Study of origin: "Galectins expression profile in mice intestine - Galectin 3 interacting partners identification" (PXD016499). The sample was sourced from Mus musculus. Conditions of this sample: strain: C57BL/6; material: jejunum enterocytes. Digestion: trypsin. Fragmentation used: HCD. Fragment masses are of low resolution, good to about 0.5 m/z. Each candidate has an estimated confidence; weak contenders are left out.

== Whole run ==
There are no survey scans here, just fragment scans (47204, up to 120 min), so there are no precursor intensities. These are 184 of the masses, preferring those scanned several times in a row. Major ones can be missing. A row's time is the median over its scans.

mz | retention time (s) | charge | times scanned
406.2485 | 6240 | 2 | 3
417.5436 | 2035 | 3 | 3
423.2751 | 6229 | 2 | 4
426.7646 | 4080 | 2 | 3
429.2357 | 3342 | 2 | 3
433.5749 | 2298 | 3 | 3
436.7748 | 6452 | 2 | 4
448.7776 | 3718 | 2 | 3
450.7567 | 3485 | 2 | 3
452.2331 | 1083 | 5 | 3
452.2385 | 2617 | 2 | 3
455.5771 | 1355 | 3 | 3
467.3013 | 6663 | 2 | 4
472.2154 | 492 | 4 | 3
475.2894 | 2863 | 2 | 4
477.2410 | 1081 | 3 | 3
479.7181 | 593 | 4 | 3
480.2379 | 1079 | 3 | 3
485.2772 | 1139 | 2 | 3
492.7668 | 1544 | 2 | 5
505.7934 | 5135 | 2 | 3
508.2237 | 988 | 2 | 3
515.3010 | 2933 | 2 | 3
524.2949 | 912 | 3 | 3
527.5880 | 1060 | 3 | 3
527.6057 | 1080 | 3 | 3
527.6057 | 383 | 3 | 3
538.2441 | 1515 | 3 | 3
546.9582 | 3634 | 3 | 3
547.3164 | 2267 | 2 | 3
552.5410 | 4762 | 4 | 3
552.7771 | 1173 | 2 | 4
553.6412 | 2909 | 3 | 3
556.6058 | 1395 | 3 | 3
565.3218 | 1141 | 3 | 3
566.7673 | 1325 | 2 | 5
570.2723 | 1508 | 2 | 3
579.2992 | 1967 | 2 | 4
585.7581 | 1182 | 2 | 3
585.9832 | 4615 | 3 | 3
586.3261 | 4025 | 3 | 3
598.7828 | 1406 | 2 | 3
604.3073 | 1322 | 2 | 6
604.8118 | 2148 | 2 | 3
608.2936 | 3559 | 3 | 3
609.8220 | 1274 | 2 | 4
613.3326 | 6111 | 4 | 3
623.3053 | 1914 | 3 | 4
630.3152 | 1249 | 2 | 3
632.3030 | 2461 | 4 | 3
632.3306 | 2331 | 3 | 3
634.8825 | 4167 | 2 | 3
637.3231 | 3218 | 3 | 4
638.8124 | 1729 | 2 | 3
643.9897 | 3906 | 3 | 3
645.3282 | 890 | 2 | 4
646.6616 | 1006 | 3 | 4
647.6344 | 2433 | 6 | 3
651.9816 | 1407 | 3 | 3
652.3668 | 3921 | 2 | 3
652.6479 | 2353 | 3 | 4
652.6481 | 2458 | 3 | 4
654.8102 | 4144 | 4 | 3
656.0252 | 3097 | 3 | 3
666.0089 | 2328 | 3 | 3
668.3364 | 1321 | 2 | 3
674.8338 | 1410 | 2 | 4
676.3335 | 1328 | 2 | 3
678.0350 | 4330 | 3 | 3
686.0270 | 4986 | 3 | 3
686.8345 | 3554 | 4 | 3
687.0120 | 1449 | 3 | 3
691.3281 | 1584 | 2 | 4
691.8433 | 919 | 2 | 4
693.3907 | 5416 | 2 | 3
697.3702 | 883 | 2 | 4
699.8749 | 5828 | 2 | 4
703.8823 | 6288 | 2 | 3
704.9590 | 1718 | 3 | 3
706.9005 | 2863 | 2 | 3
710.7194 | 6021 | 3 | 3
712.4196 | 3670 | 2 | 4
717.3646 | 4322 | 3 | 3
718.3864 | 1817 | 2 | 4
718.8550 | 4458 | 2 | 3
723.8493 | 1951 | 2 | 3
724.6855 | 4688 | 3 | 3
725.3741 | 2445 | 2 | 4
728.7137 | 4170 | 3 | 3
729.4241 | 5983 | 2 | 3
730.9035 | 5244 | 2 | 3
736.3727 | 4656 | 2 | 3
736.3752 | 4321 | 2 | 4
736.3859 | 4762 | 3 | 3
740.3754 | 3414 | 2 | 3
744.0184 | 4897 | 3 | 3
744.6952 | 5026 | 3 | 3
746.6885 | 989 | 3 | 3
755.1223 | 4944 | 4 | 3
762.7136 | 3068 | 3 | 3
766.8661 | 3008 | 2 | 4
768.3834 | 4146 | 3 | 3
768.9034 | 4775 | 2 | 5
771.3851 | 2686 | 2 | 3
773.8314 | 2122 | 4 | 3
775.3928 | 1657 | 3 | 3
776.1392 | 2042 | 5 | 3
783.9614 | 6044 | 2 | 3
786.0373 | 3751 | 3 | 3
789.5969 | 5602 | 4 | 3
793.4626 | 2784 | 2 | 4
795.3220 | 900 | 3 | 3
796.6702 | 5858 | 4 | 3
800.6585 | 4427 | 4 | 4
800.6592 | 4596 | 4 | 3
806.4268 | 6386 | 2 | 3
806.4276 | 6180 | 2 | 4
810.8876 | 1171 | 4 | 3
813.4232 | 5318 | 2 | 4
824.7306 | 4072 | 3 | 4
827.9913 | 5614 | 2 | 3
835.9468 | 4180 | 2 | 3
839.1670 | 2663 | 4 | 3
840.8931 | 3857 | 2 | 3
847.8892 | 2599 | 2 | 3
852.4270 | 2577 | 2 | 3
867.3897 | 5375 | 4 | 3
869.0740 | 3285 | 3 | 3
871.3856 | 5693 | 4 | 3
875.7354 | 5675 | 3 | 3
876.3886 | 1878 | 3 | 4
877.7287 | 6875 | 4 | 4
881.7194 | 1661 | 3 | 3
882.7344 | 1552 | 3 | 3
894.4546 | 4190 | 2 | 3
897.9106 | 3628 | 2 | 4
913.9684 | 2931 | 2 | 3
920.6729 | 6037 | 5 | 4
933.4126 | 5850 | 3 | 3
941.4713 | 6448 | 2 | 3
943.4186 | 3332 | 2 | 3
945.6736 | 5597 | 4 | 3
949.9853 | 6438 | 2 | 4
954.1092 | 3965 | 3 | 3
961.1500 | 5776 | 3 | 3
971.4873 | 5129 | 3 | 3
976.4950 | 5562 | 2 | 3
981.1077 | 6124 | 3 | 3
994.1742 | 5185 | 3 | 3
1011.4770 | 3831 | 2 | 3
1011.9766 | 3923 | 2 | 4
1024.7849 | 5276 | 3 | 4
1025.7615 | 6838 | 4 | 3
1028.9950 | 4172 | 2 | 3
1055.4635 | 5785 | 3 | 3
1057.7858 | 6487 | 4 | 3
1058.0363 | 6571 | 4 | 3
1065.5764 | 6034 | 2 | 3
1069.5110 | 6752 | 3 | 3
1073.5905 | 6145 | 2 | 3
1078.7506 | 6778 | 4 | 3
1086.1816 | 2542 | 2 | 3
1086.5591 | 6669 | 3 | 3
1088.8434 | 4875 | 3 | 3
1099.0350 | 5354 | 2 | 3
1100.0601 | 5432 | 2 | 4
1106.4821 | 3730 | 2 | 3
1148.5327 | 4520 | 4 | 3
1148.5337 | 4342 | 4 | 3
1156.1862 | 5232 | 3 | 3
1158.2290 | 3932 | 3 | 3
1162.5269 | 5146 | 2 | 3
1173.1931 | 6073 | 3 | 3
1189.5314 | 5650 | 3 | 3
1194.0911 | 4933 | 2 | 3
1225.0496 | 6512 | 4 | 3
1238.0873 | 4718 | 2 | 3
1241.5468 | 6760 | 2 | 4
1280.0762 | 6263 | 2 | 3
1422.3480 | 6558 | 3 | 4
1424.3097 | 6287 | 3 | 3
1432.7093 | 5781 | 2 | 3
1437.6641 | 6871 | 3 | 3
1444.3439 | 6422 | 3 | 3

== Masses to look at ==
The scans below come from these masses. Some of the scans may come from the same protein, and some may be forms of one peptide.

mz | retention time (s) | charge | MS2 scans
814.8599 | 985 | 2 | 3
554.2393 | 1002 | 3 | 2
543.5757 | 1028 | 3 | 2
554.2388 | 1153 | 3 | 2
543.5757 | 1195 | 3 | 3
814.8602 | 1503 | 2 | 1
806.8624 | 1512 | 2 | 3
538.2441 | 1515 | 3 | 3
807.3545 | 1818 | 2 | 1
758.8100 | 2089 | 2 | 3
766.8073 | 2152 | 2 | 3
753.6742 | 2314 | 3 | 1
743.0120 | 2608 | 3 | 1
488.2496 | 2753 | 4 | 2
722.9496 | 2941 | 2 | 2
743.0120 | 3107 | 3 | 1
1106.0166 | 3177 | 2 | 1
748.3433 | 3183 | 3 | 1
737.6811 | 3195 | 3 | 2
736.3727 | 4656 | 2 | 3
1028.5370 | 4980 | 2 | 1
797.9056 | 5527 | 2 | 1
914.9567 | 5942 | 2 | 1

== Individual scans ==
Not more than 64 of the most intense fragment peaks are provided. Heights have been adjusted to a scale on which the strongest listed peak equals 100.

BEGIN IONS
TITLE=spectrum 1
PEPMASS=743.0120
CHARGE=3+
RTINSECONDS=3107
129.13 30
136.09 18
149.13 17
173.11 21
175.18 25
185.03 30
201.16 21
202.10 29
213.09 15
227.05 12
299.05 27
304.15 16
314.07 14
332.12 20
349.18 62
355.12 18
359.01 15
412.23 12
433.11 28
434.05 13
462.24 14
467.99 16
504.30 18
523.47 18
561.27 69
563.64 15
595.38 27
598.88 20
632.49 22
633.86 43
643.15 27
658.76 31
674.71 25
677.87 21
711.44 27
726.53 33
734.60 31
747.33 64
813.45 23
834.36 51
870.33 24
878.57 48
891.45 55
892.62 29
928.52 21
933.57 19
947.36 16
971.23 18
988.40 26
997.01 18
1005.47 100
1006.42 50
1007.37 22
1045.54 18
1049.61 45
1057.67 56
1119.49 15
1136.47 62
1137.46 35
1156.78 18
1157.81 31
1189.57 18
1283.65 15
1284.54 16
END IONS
Assignments: y_1 175.18, y_2 304.15, y_3 433.11, y_4 504.30, y_5 561.27, y_6 747.33, y_7 834.36, y_8 891.45, y_9 1005.47, y_15^2+ 878.57, y_19^2+ 1057.67, b_9 928.52, y_9-17 988.40, b_4-18 355.12, a_8 813.45, y_8 13C 892.62, y_9 13C 1006.42
Assignment: IGDSVVRNSFM[Oxidation]NGSWGAEER
Confidence: 99%

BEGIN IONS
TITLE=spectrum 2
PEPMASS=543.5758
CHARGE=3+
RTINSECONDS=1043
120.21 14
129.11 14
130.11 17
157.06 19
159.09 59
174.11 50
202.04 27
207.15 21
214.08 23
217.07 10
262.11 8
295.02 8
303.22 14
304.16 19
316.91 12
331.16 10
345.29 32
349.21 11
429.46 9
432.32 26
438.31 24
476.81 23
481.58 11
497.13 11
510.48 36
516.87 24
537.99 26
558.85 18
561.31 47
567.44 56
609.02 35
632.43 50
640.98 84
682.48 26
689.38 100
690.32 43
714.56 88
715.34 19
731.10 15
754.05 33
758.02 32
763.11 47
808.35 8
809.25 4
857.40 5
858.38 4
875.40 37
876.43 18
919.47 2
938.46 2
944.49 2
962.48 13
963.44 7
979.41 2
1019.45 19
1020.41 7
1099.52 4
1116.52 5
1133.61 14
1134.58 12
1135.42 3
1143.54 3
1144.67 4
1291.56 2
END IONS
Assignments: y_2 303.22, y_3 432.32, y_4 561.31, y_5 632.43, y_5^2+ 316.91, y_6 689.38, y_6^2+ 345.29, y_7 875.40, y_7^2+ 438.31, y_8 962.48, y_8^2+ 481.58, y_9 1019.45, y_9^2+ 510.48, y_10 1133.61, y_10^2+ 567.44, y_11^2+ 640.98, y_12^2+ 714.56, y_12^3+ 476.81, y_13^2+ 758.02, b_2 202.04, b_3 349.21, y_1-18 129.11, y_1-17 130.11, y_7-18 857.40, y_7-18^2+ 429.46, y_8-18 944.49, y_10-17 1116.52, b_3-18 331.16, b_9-18 979.41, a_2 174.11, immonium F 120.21, immonium W 159.09, y_6 13C 690.32, y_7 13C 876.43, y_8 13C 963.44, y_9 13C 1020.41, y_10 13C 1134.58
Assignment: NSFM[Oxidation]NGSWGAEERK
Confidence: 99%

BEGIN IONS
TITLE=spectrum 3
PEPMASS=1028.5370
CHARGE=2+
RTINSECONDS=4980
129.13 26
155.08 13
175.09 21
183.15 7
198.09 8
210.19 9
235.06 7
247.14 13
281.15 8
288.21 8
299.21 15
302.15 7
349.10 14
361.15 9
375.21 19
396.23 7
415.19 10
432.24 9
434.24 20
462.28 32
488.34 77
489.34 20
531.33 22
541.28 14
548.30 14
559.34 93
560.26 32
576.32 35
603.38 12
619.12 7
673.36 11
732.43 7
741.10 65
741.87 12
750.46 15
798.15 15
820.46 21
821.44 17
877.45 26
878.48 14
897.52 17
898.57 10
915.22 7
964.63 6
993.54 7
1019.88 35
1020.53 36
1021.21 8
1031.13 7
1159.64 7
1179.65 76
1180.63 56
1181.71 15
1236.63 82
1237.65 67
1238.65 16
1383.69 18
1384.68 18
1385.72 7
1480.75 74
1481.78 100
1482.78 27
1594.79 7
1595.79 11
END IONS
Assignments: y_1 175.09, y_2 288.21, y_3 375.21, y_4 488.34, y_5 603.38, y_6 750.46, y_7 897.52, y_10 1179.65, y_11 1236.63, y_11^2+ 619.12, y_12 1383.69, y_13 1480.75, y_13^2+ 741.10, y_14 1594.79, y_14^2+ 798.15, y_16^2+ 915.22, y_17^2+ 964.63, b_3 299.21, b_4 462.28, b_5 576.32, b_6 673.36, b_7 820.46, b_8 877.45, b_11 1159.64, y_6-18 732.43, b_2-18 210.19, b_3-18 281.15, b_5-17 559.34, a_4 434.24, a_5 548.30, parent-18^2+ 1019.88, y_4 13C 489.34, b_5-17 13C 560.26, b_8 13C 878.48, y_7 13C 898.57, y_10 13C 1180.63, y_11 13C 1237.65, y_12 13C 1384.68
Assignment: KVAYNPFGPGQFFDLSIR
Confidence: 99%

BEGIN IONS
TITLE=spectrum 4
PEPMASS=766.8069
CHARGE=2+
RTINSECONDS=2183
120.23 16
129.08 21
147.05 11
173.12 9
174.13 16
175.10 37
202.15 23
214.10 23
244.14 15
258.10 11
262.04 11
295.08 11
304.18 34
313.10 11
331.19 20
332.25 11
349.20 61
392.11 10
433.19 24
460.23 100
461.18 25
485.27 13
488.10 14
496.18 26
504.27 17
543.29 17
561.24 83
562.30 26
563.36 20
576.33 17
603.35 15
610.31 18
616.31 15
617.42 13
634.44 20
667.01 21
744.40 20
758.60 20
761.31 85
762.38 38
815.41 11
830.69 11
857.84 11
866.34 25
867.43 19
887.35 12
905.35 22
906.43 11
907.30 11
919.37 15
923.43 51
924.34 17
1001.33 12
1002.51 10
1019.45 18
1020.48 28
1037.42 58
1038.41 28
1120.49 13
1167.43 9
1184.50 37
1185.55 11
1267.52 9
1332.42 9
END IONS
Compared with scan 2, the neutral mass is about 96.11 Da lighter. The peaks in common include scan 2's b_2 and b_3. Shifted by that mass: scan 2's y_8 to 866.34 (y_7 here), y_9 to 923.43 (y_8 here), y_10 to 1037.42 (y_9 here).
Assignments: y_1 175.10, y_2 304.18, y_3 433.19, y_4 504.27, y_5 561.24, y_7 866.34, y_8 923.43, y_9 1037.42, y_10 1184.50, b_2 202.15, b_3 349.20, b_4 496.18, b_5 610.31, y_5-18 543.29, y_8-18 905.35, y_9-18 1019.45, y_10-17 1167.43, b_3-18 331.19, a_2 174.13, a_9 1001.33, y_5 13C 562.30, y_8-18 13C 906.43, y_8 13C 924.34, y_9 13C 1038.41, y_10 13C 1185.55
Assignment: NSFM[Oxidation]NGSW[Dioxidation]GAEER
Confidence: 90%

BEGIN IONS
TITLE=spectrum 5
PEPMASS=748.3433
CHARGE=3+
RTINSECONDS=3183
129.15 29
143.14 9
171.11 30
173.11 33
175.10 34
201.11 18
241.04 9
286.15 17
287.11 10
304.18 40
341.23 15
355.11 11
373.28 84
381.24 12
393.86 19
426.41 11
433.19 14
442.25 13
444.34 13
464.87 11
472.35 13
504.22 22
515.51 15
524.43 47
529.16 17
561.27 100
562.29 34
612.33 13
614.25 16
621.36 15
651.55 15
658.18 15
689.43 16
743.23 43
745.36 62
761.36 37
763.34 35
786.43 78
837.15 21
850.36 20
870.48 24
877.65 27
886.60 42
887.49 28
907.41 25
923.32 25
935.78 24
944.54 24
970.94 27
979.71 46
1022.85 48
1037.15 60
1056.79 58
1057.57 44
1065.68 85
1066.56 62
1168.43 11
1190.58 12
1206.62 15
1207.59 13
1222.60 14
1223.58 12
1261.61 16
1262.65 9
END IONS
Relative to scan 1, the neutral mass is about 15.99 Da heavier. Shared peaks include that scan's y_1, y_2, y_3, y_4 and y_5. Moved by the same mass, divided by the ion's charge: that scan's y_15^2+ to 886.60, y_19^2+ to 1065.68.
Assignments: y_1 175.10, y_2 304.18, y_3 433.19, y_4 504.22, y_5 561.27, y_8 923.32, y_10 1168.43, y_11^2+ 658.18, y_14^2+ 837.15, y_15^2+ 886.60, y_17^2+ 979.71, y_18^2+ 1037.15, y_19^2+ 1065.68, b_2 171.11, b_3 286.15, b_4 373.28, b_5 472.35, b_9^2+ 464.87, b_11 1206.62, b_13^2+ 689.43, b_16^2+ 870.48, y_6-18 761.36, a_2 143.14, y_5 13C 562.29, b_11 13C 1207.59
Assignment: IGDSVVRNSFMNGSW[Dioxidation]GAEER
Confidence: 85%

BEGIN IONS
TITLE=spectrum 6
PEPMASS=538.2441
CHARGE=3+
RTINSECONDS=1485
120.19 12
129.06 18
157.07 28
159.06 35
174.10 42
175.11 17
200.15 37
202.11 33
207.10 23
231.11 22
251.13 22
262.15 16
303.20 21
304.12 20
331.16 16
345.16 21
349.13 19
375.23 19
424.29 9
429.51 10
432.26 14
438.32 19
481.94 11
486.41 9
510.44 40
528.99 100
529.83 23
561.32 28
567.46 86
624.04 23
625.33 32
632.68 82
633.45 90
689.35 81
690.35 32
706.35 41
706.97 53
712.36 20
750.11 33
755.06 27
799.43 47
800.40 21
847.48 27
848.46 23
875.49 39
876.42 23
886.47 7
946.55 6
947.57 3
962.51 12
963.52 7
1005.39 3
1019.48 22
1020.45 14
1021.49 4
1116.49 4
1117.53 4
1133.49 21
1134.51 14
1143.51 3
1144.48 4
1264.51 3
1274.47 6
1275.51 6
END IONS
Compared with scan 2, this peptide measures about 16.00 Da lighter. Recurring here: scan 2's y_7, y_7^2+, y_8, y_8^2+, y_9, y_9^2+, y_10 and y_10^2+. Moved by the same mass, divided by the ion's charge: scan 2's y_11^2+ to 632.68, y_12^2+ to 706.35, y_13^2+ to 750.11.
Assignments: y_2 303.20, y_3 432.26, y_4 561.32, y_6 689.35, y_6^2+ 345.16, y_7 875.49, y_7^2+ 438.32, y_8 962.51, y_8^2+ 481.94, y_9 1019.48, y_9^2+ 510.44, y_10 1133.49, y_10^2+ 567.46, y_11 1264.51, y_11^2+ 632.68, y_12^2+ 706.35, y_13^2+ 750.11, b_2 202.11, b_3 349.13, y_1-18 129.06, y_10-17 1116.49, y_11-18^2+ 624.04, b_3-18 331.16, a_2 174.10, immonium F 120.19, immonium W 159.06, y_6 13C 690.35, y_7 13C 876.42, y_8 13C 963.52, y_9 13C 1020.45, y_10-17 13C 1117.53, y_10 13C 1134.51
Assignment: NSFMNGSWGAEERK
Confidence: 99%

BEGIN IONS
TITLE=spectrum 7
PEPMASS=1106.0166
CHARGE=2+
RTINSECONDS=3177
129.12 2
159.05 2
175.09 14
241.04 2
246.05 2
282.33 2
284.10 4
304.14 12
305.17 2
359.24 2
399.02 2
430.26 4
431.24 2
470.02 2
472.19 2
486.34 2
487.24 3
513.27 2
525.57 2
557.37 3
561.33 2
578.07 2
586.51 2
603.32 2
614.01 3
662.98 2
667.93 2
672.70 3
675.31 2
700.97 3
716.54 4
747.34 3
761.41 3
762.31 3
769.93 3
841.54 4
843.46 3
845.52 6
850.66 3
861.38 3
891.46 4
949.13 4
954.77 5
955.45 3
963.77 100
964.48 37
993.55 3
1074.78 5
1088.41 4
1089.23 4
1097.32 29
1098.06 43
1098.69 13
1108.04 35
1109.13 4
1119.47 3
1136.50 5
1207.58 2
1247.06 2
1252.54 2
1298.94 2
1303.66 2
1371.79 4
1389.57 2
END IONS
Against scan 1, this peptide measures about 16.00 Da lighter. Shared peaks include scan 1's y_1, y_2, y_5, y_6 and y_8.
Assignments: y_1 175.09, y_2 304.14, y_5 561.33, y_6 747.34, y_8 891.46, y_10 1136.50, y_17^2+ 963.77, b_8 841.54, y_4-18 486.34, y_4-17 487.24, y_10-17 1119.47, b_12-17 1303.66, parent-18^2+ 1097.32, immonium W 159.05
Assignment: IGDSVVRNSFMNGSWGAEER
Confidence: 99%

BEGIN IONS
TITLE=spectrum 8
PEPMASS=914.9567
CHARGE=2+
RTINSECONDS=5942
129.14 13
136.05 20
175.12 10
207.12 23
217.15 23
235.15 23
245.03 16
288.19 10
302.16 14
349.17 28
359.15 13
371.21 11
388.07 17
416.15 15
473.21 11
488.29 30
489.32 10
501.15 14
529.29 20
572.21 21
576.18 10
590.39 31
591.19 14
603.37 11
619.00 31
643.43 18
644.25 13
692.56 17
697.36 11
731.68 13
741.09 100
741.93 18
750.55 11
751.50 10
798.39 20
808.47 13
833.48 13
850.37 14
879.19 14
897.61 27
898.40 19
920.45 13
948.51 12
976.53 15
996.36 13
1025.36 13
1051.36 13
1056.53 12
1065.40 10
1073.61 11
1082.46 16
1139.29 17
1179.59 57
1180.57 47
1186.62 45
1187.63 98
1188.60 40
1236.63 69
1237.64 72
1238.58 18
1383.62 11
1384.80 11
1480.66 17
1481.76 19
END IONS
Compared with scan 3, this peptide measures about 227.16 Da lighter. Recurring here: that scan's y_6, y_7, y_10, y_11, y_11^2+, y_12, y_13 and y_13^2+. Shifted by that mass: scan 3's b_4 to 235.15 (b_2 here), b_5 to 349.17 (b_3 here).
Assignments: y_1 175.12, y_2 288.19, y_4 488.29, y_5 603.37, y_6 750.55, y_7 897.61, y_9 1082.46, y_10 1179.59, y_10^2+ 590.39, y_11 1236.63, y_11^2+ 619.00, y_12 1383.62, y_12^2+ 692.56, y_13 1480.66, y_13^2+ 741.09, b_2 235.15, b_3 349.17, b_2-18 217.15, b_5-17 576.18, a_2 207.12, immonium Y 136.05, y_4 13C 489.32, y_10 13C 1180.57, y_12 13C 1384.80
Assignment: AYNPFGPGQFFDLSIR
Confidence: 99%

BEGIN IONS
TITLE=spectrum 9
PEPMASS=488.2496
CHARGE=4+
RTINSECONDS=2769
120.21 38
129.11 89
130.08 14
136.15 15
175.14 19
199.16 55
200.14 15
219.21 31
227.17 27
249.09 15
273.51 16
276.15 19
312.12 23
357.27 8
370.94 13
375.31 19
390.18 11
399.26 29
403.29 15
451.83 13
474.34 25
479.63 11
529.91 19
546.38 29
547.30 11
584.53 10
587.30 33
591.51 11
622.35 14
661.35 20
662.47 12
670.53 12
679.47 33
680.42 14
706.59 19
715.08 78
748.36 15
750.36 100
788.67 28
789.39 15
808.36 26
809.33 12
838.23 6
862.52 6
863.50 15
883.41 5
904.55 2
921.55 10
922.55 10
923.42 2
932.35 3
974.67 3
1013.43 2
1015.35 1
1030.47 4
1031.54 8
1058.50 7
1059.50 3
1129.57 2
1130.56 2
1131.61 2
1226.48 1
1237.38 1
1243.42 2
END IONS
Assignments: y_1 175.14, y_2 312.12, y_3 399.26, y_4 546.38, y_5 661.35, y_6 808.36, y_7 921.55, y_8 1058.50, y_8^2+ 529.91, y_10^2+ 622.35, y_11^2+ 679.47, y_12^2+ 715.08, y_13^2+ 788.67, y_14^2+ 838.23, b_2 276.15, b_3 375.31, y_11-18^2+ 670.53, b_3-18 357.27, immonium F 120.21, y_4 13C 547.30, y_6 13C 809.33, y_8 13C 1059.50
Assignment: FKVFANGQHLFDFSHR
Confidence: 99%

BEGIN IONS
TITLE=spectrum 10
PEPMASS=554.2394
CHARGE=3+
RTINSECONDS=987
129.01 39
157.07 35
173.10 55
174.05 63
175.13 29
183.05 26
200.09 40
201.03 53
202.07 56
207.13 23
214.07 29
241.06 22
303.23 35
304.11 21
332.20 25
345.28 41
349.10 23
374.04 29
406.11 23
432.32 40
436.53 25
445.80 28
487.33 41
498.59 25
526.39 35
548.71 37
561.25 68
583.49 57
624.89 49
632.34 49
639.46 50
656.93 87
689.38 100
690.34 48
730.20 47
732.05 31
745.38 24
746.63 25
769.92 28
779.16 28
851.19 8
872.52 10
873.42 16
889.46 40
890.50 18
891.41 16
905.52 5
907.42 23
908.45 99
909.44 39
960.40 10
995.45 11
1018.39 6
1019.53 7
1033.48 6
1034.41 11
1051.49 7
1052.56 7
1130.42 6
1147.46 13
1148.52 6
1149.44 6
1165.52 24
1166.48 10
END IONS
Against scan 2, the neutral mass is about 31.99 Da heavier. Recurring here: that scan's b_2, b_3, y_2, y_3, y_4, y_5 and y_6. Shifted by that mass, divided by the ion's charge: that scan's y_7 to 907.42, y_9 to 1051.49, y_9^2+ to 526.39, y_10 to 1165.52, y_10^2+ to 583.49.
Assignments: y_2 303.23, y_3 432.32, y_4 561.25, y_5 632.34, y_6 689.38, y_7 907.42, y_9 1051.49, y_9^2+ 526.39, y_10 1165.52, y_10^2+ 583.49, y_11^2+ 656.93, y_12^2+ 730.20, b_2 202.07, b_3 349.10, y_1-18 129.01, y_9-18 1033.48, a_2 174.05, y_8^3+ or b_3-17 332.20, y_6 13C 690.34, y_10 13C 1166.48
Assignment: NSFM[Oxidation]NGSW[Dioxidation]GAEERK
Confidence: 90%

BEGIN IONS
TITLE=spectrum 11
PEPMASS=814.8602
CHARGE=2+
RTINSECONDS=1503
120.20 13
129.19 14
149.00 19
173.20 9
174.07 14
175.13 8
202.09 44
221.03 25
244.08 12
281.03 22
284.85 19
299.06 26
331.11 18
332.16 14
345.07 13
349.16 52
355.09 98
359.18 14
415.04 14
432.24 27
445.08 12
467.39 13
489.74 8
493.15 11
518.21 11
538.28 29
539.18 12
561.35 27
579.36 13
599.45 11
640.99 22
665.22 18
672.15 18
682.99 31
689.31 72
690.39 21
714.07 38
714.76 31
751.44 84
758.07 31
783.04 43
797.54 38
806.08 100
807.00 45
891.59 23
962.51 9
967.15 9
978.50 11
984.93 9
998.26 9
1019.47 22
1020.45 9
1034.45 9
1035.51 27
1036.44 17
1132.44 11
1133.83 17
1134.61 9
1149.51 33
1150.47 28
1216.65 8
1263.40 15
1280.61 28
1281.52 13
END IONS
The same neutral mass as scan 2, at another charge, but 8 min later. A modification may sit on another residue here, which would move the fragments between the two sites. Shared peaks include scan 2's b_2, b_3, y_3, y_4, y_6, y_11^2+, y_12^2+ and y_13^2+.
Assignments: y_3 432.24, y_4 561.35, y_6 689.31, y_8 978.50, y_8^2+ 489.74, y_9 1035.51, y_9^2+ 518.21, y_10 1149.51, y_11 1280.61, y_11^2+ 640.99, y_12^2+ 714.76, y_13^2+ 758.07, b_2 202.09, b_3 349.16, y_1-18 129.19, b_3-18 331.11, a_2 174.07, parent-18^2+ 806.08, immonium F 120.20, y_6 13C 690.39, y_9 13C 1036.44, y_10 13C 1150.47, y_11 13C 1281.52
Assignment: NSFMNGSW[Oxidation]GAEERK
Confidence: 90%
Alternative assignments: NSFM[Oxidation]NGSWGAEERK (10%)

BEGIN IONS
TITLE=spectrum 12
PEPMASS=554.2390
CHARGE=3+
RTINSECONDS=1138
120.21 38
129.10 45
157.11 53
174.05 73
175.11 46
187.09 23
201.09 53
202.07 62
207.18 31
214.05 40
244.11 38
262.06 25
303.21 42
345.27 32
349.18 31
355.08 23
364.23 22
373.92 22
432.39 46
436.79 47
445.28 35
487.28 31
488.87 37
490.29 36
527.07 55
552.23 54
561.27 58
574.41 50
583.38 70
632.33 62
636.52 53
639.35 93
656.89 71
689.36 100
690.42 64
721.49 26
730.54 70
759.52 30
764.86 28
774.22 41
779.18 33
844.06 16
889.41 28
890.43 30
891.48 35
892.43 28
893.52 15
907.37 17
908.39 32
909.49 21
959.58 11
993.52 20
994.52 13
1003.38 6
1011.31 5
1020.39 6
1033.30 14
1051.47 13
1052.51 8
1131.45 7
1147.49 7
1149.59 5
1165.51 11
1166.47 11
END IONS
The same precursor as scan 10, but 3 min later. Shared peaks include scan 10's y_5, y_6, y_7, y_9, y_10, y_10^2+, y_11^2+ and y_12^2+.
Assignments: y_2 303.21, y_3 432.39, y_4 561.27, y_5 632.33, y_6 689.36, y_7 907.37, y_9 1051.47, y_10 1165.51, y_10^2+ 583.38, y_11^2+ 656.89, y_12^2+ 730.54, y_13^2+ 774.22, b_2 202.07, b_3 349.18, y_1-18 129.10, y_7-18 889.41, y_10-18 1147.49, y_12-18^2+ 721.49, y_13-18^2+ 764.86, b_9-18 1011.31, a_2 174.05, immonium F 120.21, y_9 13C 1052.51
Assignment: NSFM[Oxidation]NGSW[Dioxidation]GAEERK
Confidence: 90%

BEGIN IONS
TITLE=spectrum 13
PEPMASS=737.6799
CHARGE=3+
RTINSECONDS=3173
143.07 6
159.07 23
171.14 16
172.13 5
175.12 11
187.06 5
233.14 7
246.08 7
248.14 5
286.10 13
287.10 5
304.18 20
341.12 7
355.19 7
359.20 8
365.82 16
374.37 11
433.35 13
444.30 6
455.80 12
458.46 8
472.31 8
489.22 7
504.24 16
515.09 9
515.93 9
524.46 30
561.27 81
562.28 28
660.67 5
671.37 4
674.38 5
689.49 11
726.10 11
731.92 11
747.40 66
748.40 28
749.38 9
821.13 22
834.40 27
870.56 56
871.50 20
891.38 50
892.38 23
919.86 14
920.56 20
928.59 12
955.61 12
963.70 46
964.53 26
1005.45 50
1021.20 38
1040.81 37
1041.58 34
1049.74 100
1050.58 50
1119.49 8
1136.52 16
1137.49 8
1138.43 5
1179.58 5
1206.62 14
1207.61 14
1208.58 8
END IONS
The same neutral mass as scan 7, in a different charge state and at about the same time. Shared peaks include scan 7's y_1, y_2, y_5, y_6, y_8, y_10 and y_17^2+.
Assignments: y_1 175.12, y_2 304.18, y_3 433.35, y_4 504.24, y_5 561.27, y_6 747.40, y_6^2+ 374.37, y_7 834.40, y_8 891.38, y_9 1005.45, y_10 1136.52, y_14^2+ 821.13, y_15^2+ 870.56, y_16^2+ 919.86, y_17^2+ 963.70, y_18^2+ 1021.20, y_19^2+ 1049.74, b_2 171.14, b_4^2+ 187.06, b_5 472.31, b_9 928.59, b_11 1206.62, b_13^2+ 689.49, y_10-17 1119.49, b_4-18 355.19, a_2 143.07, a_5 444.30, parent-18^3+ 731.92, immonium W 159.07, y_5 13C 562.28, y_6 13C 748.40, y_8 13C 892.38, y_10 13C 1137.49, b_11 13C 1207.61
Assignment: IGDSVVRNSFMNGSWGAEER
Confidence: 99%

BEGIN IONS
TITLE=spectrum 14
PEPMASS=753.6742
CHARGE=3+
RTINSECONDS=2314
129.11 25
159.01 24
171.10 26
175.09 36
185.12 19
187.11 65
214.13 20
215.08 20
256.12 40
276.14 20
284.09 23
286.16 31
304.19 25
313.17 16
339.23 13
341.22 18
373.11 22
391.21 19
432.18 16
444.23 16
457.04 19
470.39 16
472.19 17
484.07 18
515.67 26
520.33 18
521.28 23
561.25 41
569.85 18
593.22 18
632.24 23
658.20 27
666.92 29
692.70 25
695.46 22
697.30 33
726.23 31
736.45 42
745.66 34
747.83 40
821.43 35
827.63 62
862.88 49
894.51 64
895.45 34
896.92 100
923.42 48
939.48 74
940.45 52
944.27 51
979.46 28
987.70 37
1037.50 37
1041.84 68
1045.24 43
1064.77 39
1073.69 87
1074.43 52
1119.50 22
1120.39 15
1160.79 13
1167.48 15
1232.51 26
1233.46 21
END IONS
Against scan 5, this peptide measures about 15.99 Da heavier. The peaks in common include that scan's b_2, b_3, b_4, b_5, y_1, y_2, y_5 and y_8. Moved by the same mass, divided by the ion's charge: scan 5's y_15^2+ to 894.51, y_17^2+ to 987.70, y_18^2+ to 1045.24, y_19^2+ to 1073.69.
Assignments: y_1 175.09, y_2 304.19, y_5 561.25, y_8 923.42, y_9 1037.50, y_10^2+ 593.22, y_15^2+ 894.51, y_16^2+ 944.27, y_17^2+ 987.70, y_18^2+ 1045.24, y_19^2+ 1073.69, b_2 171.10, b_3 286.16, b_4 373.11, b_5 472.19, y_10-17 1167.48, a_5 444.23, b_13^2+ or y_18^3+ 697.30, parent-18^3+ 747.83
Assignment: IGDSVVRNSFM[Oxidation]NGSW[Dioxidation]GAEER
Confidence: 80%

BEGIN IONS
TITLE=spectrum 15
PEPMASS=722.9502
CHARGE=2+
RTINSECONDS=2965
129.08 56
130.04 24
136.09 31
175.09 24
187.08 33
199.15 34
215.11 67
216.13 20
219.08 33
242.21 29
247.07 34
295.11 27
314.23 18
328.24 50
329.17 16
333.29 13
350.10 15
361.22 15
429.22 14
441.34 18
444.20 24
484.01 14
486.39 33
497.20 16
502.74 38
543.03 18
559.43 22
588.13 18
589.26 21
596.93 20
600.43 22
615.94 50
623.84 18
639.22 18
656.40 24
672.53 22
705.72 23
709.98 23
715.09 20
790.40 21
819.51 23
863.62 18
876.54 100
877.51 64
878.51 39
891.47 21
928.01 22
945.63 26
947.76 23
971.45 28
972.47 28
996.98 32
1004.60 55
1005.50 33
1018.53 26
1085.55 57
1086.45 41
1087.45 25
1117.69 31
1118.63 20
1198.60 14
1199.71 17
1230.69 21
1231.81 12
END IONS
Assignments: y_1 175.09, y_4 444.20, y_6 656.40, y_7 819.51, y_8 876.54, y_9 1004.60, y_9^2+ 502.74, y_10 1117.69, y_10^2+ 559.43, y_11 1230.69, y_11^2+ 615.94, y_12^2+ 672.53, b_2 215.11, b_3 328.24, b_4 441.34, b_11 1199.71, b_11^2+ 600.43, a_2 187.08, immonium Y 136.09, y_8 13C 877.51, y_9 13C 1005.50, y_10 13C 1118.63, y_11 13C 1231.81
Assignment: TIIIKGYVLPTAR
Confidence: 99%

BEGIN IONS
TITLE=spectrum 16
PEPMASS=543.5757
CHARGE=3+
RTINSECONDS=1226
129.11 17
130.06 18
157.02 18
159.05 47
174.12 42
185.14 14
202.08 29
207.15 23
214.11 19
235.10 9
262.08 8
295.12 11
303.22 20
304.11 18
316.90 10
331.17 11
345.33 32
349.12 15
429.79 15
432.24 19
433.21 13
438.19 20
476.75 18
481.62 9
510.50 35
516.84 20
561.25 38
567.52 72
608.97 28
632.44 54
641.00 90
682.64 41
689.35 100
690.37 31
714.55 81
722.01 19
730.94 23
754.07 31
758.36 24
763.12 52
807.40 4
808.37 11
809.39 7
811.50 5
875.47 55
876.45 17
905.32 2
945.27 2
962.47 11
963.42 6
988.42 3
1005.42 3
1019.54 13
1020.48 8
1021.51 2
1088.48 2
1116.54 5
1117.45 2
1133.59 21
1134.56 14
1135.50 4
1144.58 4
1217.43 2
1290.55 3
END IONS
Same precursor as scan 2, but 3 min later. Recurring here: that scan's y_8^2+, y_9, y_9^2+, y_10, y_10^2+, y_11^2+, y_12^2+ and y_12^3+.
Assignments: y_2 303.22, y_3 432.24, y_4 561.25, y_5 632.44, y_5^2+ 316.90, y_6 689.35, y_6^2+ 345.33, y_7 875.47, y_7^2+ 438.19, y_8 962.47, y_8^2+ 481.62, y_9 1019.54, y_9^2+ 510.50, y_10 1133.59, y_10^2+ 567.52, y_11^2+ 641.00, y_12^2+ 714.55, y_12^3+ 476.75, b_2 202.08, b_3 349.12, y_1-18 129.11, y_1-17 130.06, y_10-17 1116.54, b_2-17 185.14, b_3-18 331.17, a_2 174.12, immonium W 159.05, y_6 13C 690.37, y_7 13C 876.45, y_8 13C 963.42, y_9 13C 1020.48, y_10-17 13C 1117.45, y_10 13C 1134.56
Assignment: NSFM[Oxidation]NGSWGAEERK
Confidence: 99%

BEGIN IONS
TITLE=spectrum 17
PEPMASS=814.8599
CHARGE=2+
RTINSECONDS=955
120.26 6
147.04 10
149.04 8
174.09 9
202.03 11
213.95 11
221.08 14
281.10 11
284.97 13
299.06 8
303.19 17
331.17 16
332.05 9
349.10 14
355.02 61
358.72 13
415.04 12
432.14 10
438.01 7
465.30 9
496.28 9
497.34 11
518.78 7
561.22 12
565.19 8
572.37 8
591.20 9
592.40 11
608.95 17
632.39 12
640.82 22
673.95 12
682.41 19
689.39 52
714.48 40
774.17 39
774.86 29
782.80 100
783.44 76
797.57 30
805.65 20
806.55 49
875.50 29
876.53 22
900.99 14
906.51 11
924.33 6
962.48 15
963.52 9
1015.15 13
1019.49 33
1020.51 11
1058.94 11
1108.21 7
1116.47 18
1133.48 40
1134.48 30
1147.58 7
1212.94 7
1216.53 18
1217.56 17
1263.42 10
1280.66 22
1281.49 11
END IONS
Same neutral mass as scan 16, at another charge, but 5 min earlier. The peaks in common include that scan's y_5, y_6, y_7, y_8, y_9, y_10, y_11^2+ and y_12^2+.
Assignments: y_1 147.04, y_2 303.19, y_3 432.14, y_4 561.22, y_5 632.39, y_6 689.39, y_7 875.50, y_8 962.48, y_9 1019.49, y_10 1133.48, y_11 1280.66, y_11^2+ 640.82, y_12^2+ 714.48, b_2 202.03, b_3 349.10, b_4 496.28, y_10-17 1116.47, b_3-18 331.17, a_2 174.09, immonium F 120.26, y_8 13C 963.52, y_9 13C 1020.51, y_10 13C 1134.48, y_11 13C 1281.49
Assignment: NSFM[Oxidation]NGSWGAEERK
Confidence: 99%

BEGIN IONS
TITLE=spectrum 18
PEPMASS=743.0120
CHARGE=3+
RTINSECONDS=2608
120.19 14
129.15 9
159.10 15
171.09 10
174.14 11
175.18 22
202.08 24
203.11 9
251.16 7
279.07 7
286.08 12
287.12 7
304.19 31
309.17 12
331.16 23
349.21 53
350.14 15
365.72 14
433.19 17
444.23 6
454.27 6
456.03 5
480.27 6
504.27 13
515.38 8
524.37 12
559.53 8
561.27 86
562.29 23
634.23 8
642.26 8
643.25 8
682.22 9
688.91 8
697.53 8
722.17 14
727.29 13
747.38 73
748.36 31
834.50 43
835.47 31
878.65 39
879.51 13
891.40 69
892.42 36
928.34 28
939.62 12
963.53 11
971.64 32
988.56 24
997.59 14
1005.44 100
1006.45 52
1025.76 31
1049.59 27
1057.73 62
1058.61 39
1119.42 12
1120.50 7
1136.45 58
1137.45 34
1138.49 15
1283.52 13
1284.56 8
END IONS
The same precursor as scan 1, but 8 min earlier. Shared peaks include scan 1's y_3, y_4, y_5, y_6, y_8, y_9, y_15^2+ and y_19^2+.
Assignments: y_1 175.18, y_2 304.19, y_3 433.19, y_4 504.27, y_5 561.27, y_6 747.38, y_8 891.40, y_9 1005.44, y_15^2+ 878.65, y_17^2+ 971.64, y_19^2+ 1057.73, b_2 171.09, b_7 727.29, b_13^2+ 697.53, b_5-18 454.27, a_5 444.23, b_3 or y_2-18 286.08, y_16^2+ or b_9 928.34, immonium F 120.19, immonium W 159.10, y_5 13C 562.29, y_6 13C 748.36, y_8 13C 892.42, y_9 13C 1006.45
Assignment: IGDSVVRNSFM[Oxidation]NGSWGAEER
Confidence: 99%

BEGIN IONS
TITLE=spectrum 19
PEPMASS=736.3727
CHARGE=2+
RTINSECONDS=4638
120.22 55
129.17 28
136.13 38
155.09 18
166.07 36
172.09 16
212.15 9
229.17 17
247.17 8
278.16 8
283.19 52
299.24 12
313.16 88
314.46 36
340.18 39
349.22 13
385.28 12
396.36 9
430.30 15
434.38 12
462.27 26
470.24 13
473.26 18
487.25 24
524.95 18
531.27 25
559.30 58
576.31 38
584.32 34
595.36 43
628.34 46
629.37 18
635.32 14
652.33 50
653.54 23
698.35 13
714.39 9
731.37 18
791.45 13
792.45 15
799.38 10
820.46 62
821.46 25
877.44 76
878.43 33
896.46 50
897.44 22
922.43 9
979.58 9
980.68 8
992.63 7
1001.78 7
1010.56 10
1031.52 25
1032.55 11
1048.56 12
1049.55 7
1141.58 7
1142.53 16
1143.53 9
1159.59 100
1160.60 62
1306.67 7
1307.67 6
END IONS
Against scan 3, this peptide measures about 584.33 Da lighter. Shared peaks include scan 3's b_3, b_4, b_5, b_7, b_8 and b_11. Shifted by that mass: that scan's y_6 to 166.07 (y_1 here), y_7 to 313.16 (y_2 here), y_10 to 595.36 (y_5 here), y_11 to 652.33 (y_6 here), y_12 to 799.38 (y_7 here).
Assignments: y_1 166.07, y_2 313.16, y_5 595.36, y_6 652.33, y_7 799.38, y_8 896.46, y_9 1010.56, b_3 299.24, b_4 462.27, b_5 576.31, b_7 820.46, b_8 877.44, b_10 1031.52, b_11 1159.59, b_12 1306.67, y_6-17 635.32, b_5-17 559.30, b_11-18 1141.58, b_11-17 1142.53, a_4 434.38, a_7 792.45, immonium F 120.22, immonium Y 136.13, b_7 13C 821.46, b_8 13C 878.43, y_8 13C 897.44, b_10 13C 1032.55, b_11-17 13C 1143.53, b_11 13C 1160.60, b_12 13C 1307.67
Assignment: KVAYNPFGPGQFF
Confidence: 99%

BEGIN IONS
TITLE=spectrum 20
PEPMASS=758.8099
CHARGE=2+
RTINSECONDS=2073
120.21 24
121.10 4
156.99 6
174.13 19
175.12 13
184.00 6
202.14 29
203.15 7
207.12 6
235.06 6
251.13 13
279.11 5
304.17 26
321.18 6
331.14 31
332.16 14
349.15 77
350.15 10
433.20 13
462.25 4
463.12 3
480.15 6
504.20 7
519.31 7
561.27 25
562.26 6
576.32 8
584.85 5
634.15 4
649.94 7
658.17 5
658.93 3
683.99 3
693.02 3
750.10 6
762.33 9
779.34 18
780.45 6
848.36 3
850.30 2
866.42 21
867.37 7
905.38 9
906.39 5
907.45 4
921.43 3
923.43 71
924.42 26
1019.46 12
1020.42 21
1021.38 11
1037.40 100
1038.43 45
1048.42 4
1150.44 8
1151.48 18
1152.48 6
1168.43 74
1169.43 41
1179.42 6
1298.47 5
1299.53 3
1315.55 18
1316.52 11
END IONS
Against scan 4, this peptide measures about 15.99 Da lighter. The peaks in common include scan 4's y_1, y_2, y_3, y_4, y_5, y_7, y_8 and y_9. Shifted by that mass: that scan's b_4 to 480.15, y_10 to 1168.43.
Assignments: y_1 175.12, y_2 304.17, y_3 433.20, y_4 504.20, y_5 561.27, y_6 779.34, y_7 866.42, y_8 923.43, y_9 1037.40, y_9^2+ 519.31, y_10 1168.43, y_10^2+ 584.85, y_11 1315.55, b_2 202.14, b_3 349.15, b_4 480.15, y_6-17 762.33, y_7-18 848.36, y_8-18 905.38, y_9-18 1019.46, y_9-17 1020.42, y_10-18 1150.44, y_10-17 1151.48, y_11-17 1298.47, b_2-18 184.00, b_3-18 331.14, b_5-18 576.32, b_6-17 634.15, a_2 174.13, a_3 321.18, immonium F 120.21, b_3 13C 350.15, y_5 13C 562.26, y_6 13C 780.45, y_7 13C 867.37, y_8 13C 924.42, y_9-17 13C 1021.38, y_9 13C 1038.43, y_10-17 13C 1152.48, y_10 13C 1169.43, y_11-17 13C 1299.53, y_11 13C 1316.52
Assignment: NSFMNGSW[Dioxidation]GAEER
Confidence: 90%

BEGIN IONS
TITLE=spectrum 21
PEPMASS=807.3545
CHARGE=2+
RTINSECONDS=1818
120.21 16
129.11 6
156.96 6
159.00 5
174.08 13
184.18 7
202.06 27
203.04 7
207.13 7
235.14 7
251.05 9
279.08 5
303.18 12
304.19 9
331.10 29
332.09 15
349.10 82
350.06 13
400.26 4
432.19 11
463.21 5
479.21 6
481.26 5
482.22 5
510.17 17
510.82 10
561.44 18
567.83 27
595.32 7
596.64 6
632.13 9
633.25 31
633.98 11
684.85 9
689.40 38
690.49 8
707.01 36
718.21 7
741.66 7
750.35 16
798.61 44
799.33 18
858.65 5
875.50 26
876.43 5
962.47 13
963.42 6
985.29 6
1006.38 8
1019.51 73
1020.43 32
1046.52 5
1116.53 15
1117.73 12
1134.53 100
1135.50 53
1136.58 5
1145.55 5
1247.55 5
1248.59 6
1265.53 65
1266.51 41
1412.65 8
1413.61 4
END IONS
Against scan 6, the neutral mass is about 0.98 Da heavier. The peaks in common include that scan's y_4, y_6, y_7, y_8, y_9, y_9^2+, y_10^2+ and y_13^2+.
Assignments: y_2 303.18, y_3 432.19, y_4 561.44, y_6 689.40, y_7 875.50, y_8 962.47, y_9 1019.51, y_9^2+ 510.17, y_10 1134.53, y_10^2+ 567.83, y_11 1265.53, y_11^2+ 633.25, y_12 1412.65, y_12^2+ 707.01, y_13^2+ 750.35, b_2 202.06, b_3 349.10, b_5 595.32, y_1-18 129.11, y_10-18 1116.53, y_11-18 1247.55, y_11-17 1248.59, b_2-18 184.18, b_3-18 331.10, b_4-17 463.21, a_2 174.08, parent-18^2+ 798.61, parent-17^2+ 799.33, immonium F 120.21, immonium W 159.00, b_3 13C 350.06, y_6 13C 690.49, y_7 13C 876.43, y_8 13C 963.42, y_9 13C 1020.43, y_10-18 13C 1117.73, y_10 13C 1135.50, y_11 13C 1266.51, y_12 13C 1413.61
Assignment: NSFMN[Deamidated]GSWGAEERK
Confidence: 99%

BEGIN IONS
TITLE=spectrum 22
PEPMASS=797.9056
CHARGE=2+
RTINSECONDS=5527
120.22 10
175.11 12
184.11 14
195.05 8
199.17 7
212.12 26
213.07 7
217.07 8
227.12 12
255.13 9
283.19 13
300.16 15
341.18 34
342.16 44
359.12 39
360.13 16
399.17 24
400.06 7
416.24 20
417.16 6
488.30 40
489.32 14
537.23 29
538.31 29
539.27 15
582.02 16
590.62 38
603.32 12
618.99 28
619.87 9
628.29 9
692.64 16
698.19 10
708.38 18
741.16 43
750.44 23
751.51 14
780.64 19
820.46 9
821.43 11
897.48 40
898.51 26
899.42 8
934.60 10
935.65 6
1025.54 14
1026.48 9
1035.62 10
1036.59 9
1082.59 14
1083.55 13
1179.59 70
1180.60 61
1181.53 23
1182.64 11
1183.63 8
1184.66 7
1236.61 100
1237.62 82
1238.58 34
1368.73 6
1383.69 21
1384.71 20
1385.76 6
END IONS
Against scan 8, the neutral mass is about 234.10 Da lighter. Recurring here: scan 8's y_7, y_9, y_10, y_10^2+, y_11, y_11^2+, y_12 and y_13^2+.
Assignments: y_1 175.11, y_4 488.30, y_5 603.32, y_6 750.44, y_7 897.48, y_8 1025.54, y_9 1082.59, y_10 1179.59, y_10^2+ 590.62, y_11 1236.61, y_11^2+ 618.99, y_12 1383.69, y_13^2+ 741.16, b_2 212.12, b_3 359.12, b_4 416.24, b_7 698.19, b_2-17 195.05, b_3-18 341.18, b_3-17 342.16, b_4-17 399.17, a_2 184.11, b_4-17 13C 400.06, b_4 13C 417.16, y_4 13C 489.32, y_6 13C 751.51, y_7 13C 898.51, y_8 13C 1026.48, y_10 13C 1180.60, y_11 13C 1237.62, y_12 13C 1384.71
Assignment: NPFGPGQFFDLSIR
Confidence: 99%

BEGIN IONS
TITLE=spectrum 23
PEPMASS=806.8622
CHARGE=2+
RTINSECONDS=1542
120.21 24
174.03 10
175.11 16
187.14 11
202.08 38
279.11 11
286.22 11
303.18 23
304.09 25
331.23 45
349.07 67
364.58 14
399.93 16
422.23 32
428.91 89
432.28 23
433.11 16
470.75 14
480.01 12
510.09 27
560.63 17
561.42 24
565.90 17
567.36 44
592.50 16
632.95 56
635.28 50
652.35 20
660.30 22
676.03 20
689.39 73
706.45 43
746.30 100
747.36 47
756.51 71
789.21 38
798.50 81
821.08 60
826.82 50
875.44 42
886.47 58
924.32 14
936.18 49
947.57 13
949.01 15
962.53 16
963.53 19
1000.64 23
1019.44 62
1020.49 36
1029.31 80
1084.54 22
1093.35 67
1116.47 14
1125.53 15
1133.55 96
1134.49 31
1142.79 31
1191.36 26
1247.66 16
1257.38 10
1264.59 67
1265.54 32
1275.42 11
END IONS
The same neutral mass as scan 6, at another charge. Recurring here: scan 6's y_7, y_8, y_9, y_10, y_10^2+, y_11, y_11^2+ and y_12^2+.
Assignments: y_2 303.18, y_3 432.28, y_4 561.42, y_6 689.39, y_7 875.44, y_8 962.53, y_9 1019.44, y_10 1133.55, y_10^2+ 567.36, y_11 1264.59, y_11^2+ 632.95, y_12^2+ 706.45, b_2 202.08, b_3 349.07, b_8 924.32, y_2-17 286.22, y_10-17 1116.47, b_3-18 331.23, a_2 174.03, immonium F 120.21, y_9 13C 1020.49, y_10 13C 1134.49, y_11 13C 1265.54
Assignment: NSFMNGSWGAEERK
Confidence: 99%

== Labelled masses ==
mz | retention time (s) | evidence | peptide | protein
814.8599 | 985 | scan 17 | NSFM[Oxidation]NGSWGAEERK | Lgals4
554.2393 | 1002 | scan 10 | NSFM[Oxidation]NGSW[Dioxidation]GAEERK | Lgals4
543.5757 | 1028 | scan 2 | NSFM[Oxidation]NGSWGAEERK | Lgals4
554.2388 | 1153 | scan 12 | NSFM[Oxidation]NGSW[Dioxidation]GAEERK | Lgals4
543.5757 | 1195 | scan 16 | NSFM[Oxidation]NGSWGAEERK | Lgals4
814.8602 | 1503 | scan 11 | NSFMNGSW[Oxidation]GAEERK (site uncertain) | Lgals4
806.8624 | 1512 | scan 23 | NSFMNGSWGAEERK | Lgals4
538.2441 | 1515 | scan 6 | NSFMNGSWGAEERK | Lgals4
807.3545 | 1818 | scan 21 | NSFMN[Deamidated]GSWGAEERK | Lgals4
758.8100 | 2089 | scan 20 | NSFMNGSW[Dioxidation]GAEER | Lgals4
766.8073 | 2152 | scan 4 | NSFM[Oxidation]NGSW[Dioxidation]GAEER | Lgals4
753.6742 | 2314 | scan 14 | IGDSVVRNSFM[Oxidation]NGSW[Dioxidation]GAEER (uncertain) | Lgals4, if the peptide is right
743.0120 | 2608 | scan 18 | IGDSVVRNSFM[Oxidation]NGSWGAEER | Lgals4
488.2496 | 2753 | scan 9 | FKVFANGQHLFDFSHR | Lgals4
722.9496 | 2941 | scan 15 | TIIIKGYVLPTAR | Lgals4
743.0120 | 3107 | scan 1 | IGDSVVRNSFM[Oxidation]NGSWGAEER | Lgals4
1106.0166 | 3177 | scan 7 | IGDSVVRNSFMNGSWGAEER | Lgals4
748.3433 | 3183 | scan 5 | IGDSVVRNSFMNGSW[Dioxidation]GAEER | Lgals4
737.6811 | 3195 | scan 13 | IGDSVVRNSFMNGSWGAEER | Lgals4
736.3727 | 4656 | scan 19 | KVAYNPFGPGQFF | Lgals4
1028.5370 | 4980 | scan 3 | KVAYNPFGPGQFFDLSIR | Lgals4
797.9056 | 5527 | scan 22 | NPFGPGQFFDLSIR | Lgals4 (or a close relative)
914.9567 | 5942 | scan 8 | AYNPFGPGQFFDLSIR | Lgals4 (or a close relative)

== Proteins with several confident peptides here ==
- Scans 1, 2, 3, 4, 5, 6, 7, 8, 9, 10, 11, 12, 13, 15, 16, 17, 18, 19, 20, 21, 22 and 23: 9 peptides of Galectin-4 (Lgals4, Q8K419). These scans cover residues 211-223, 245-282 and 288-303 of its 326 residues. 2 of the peptides could also come from a close relative. Scan 14 may belong here too.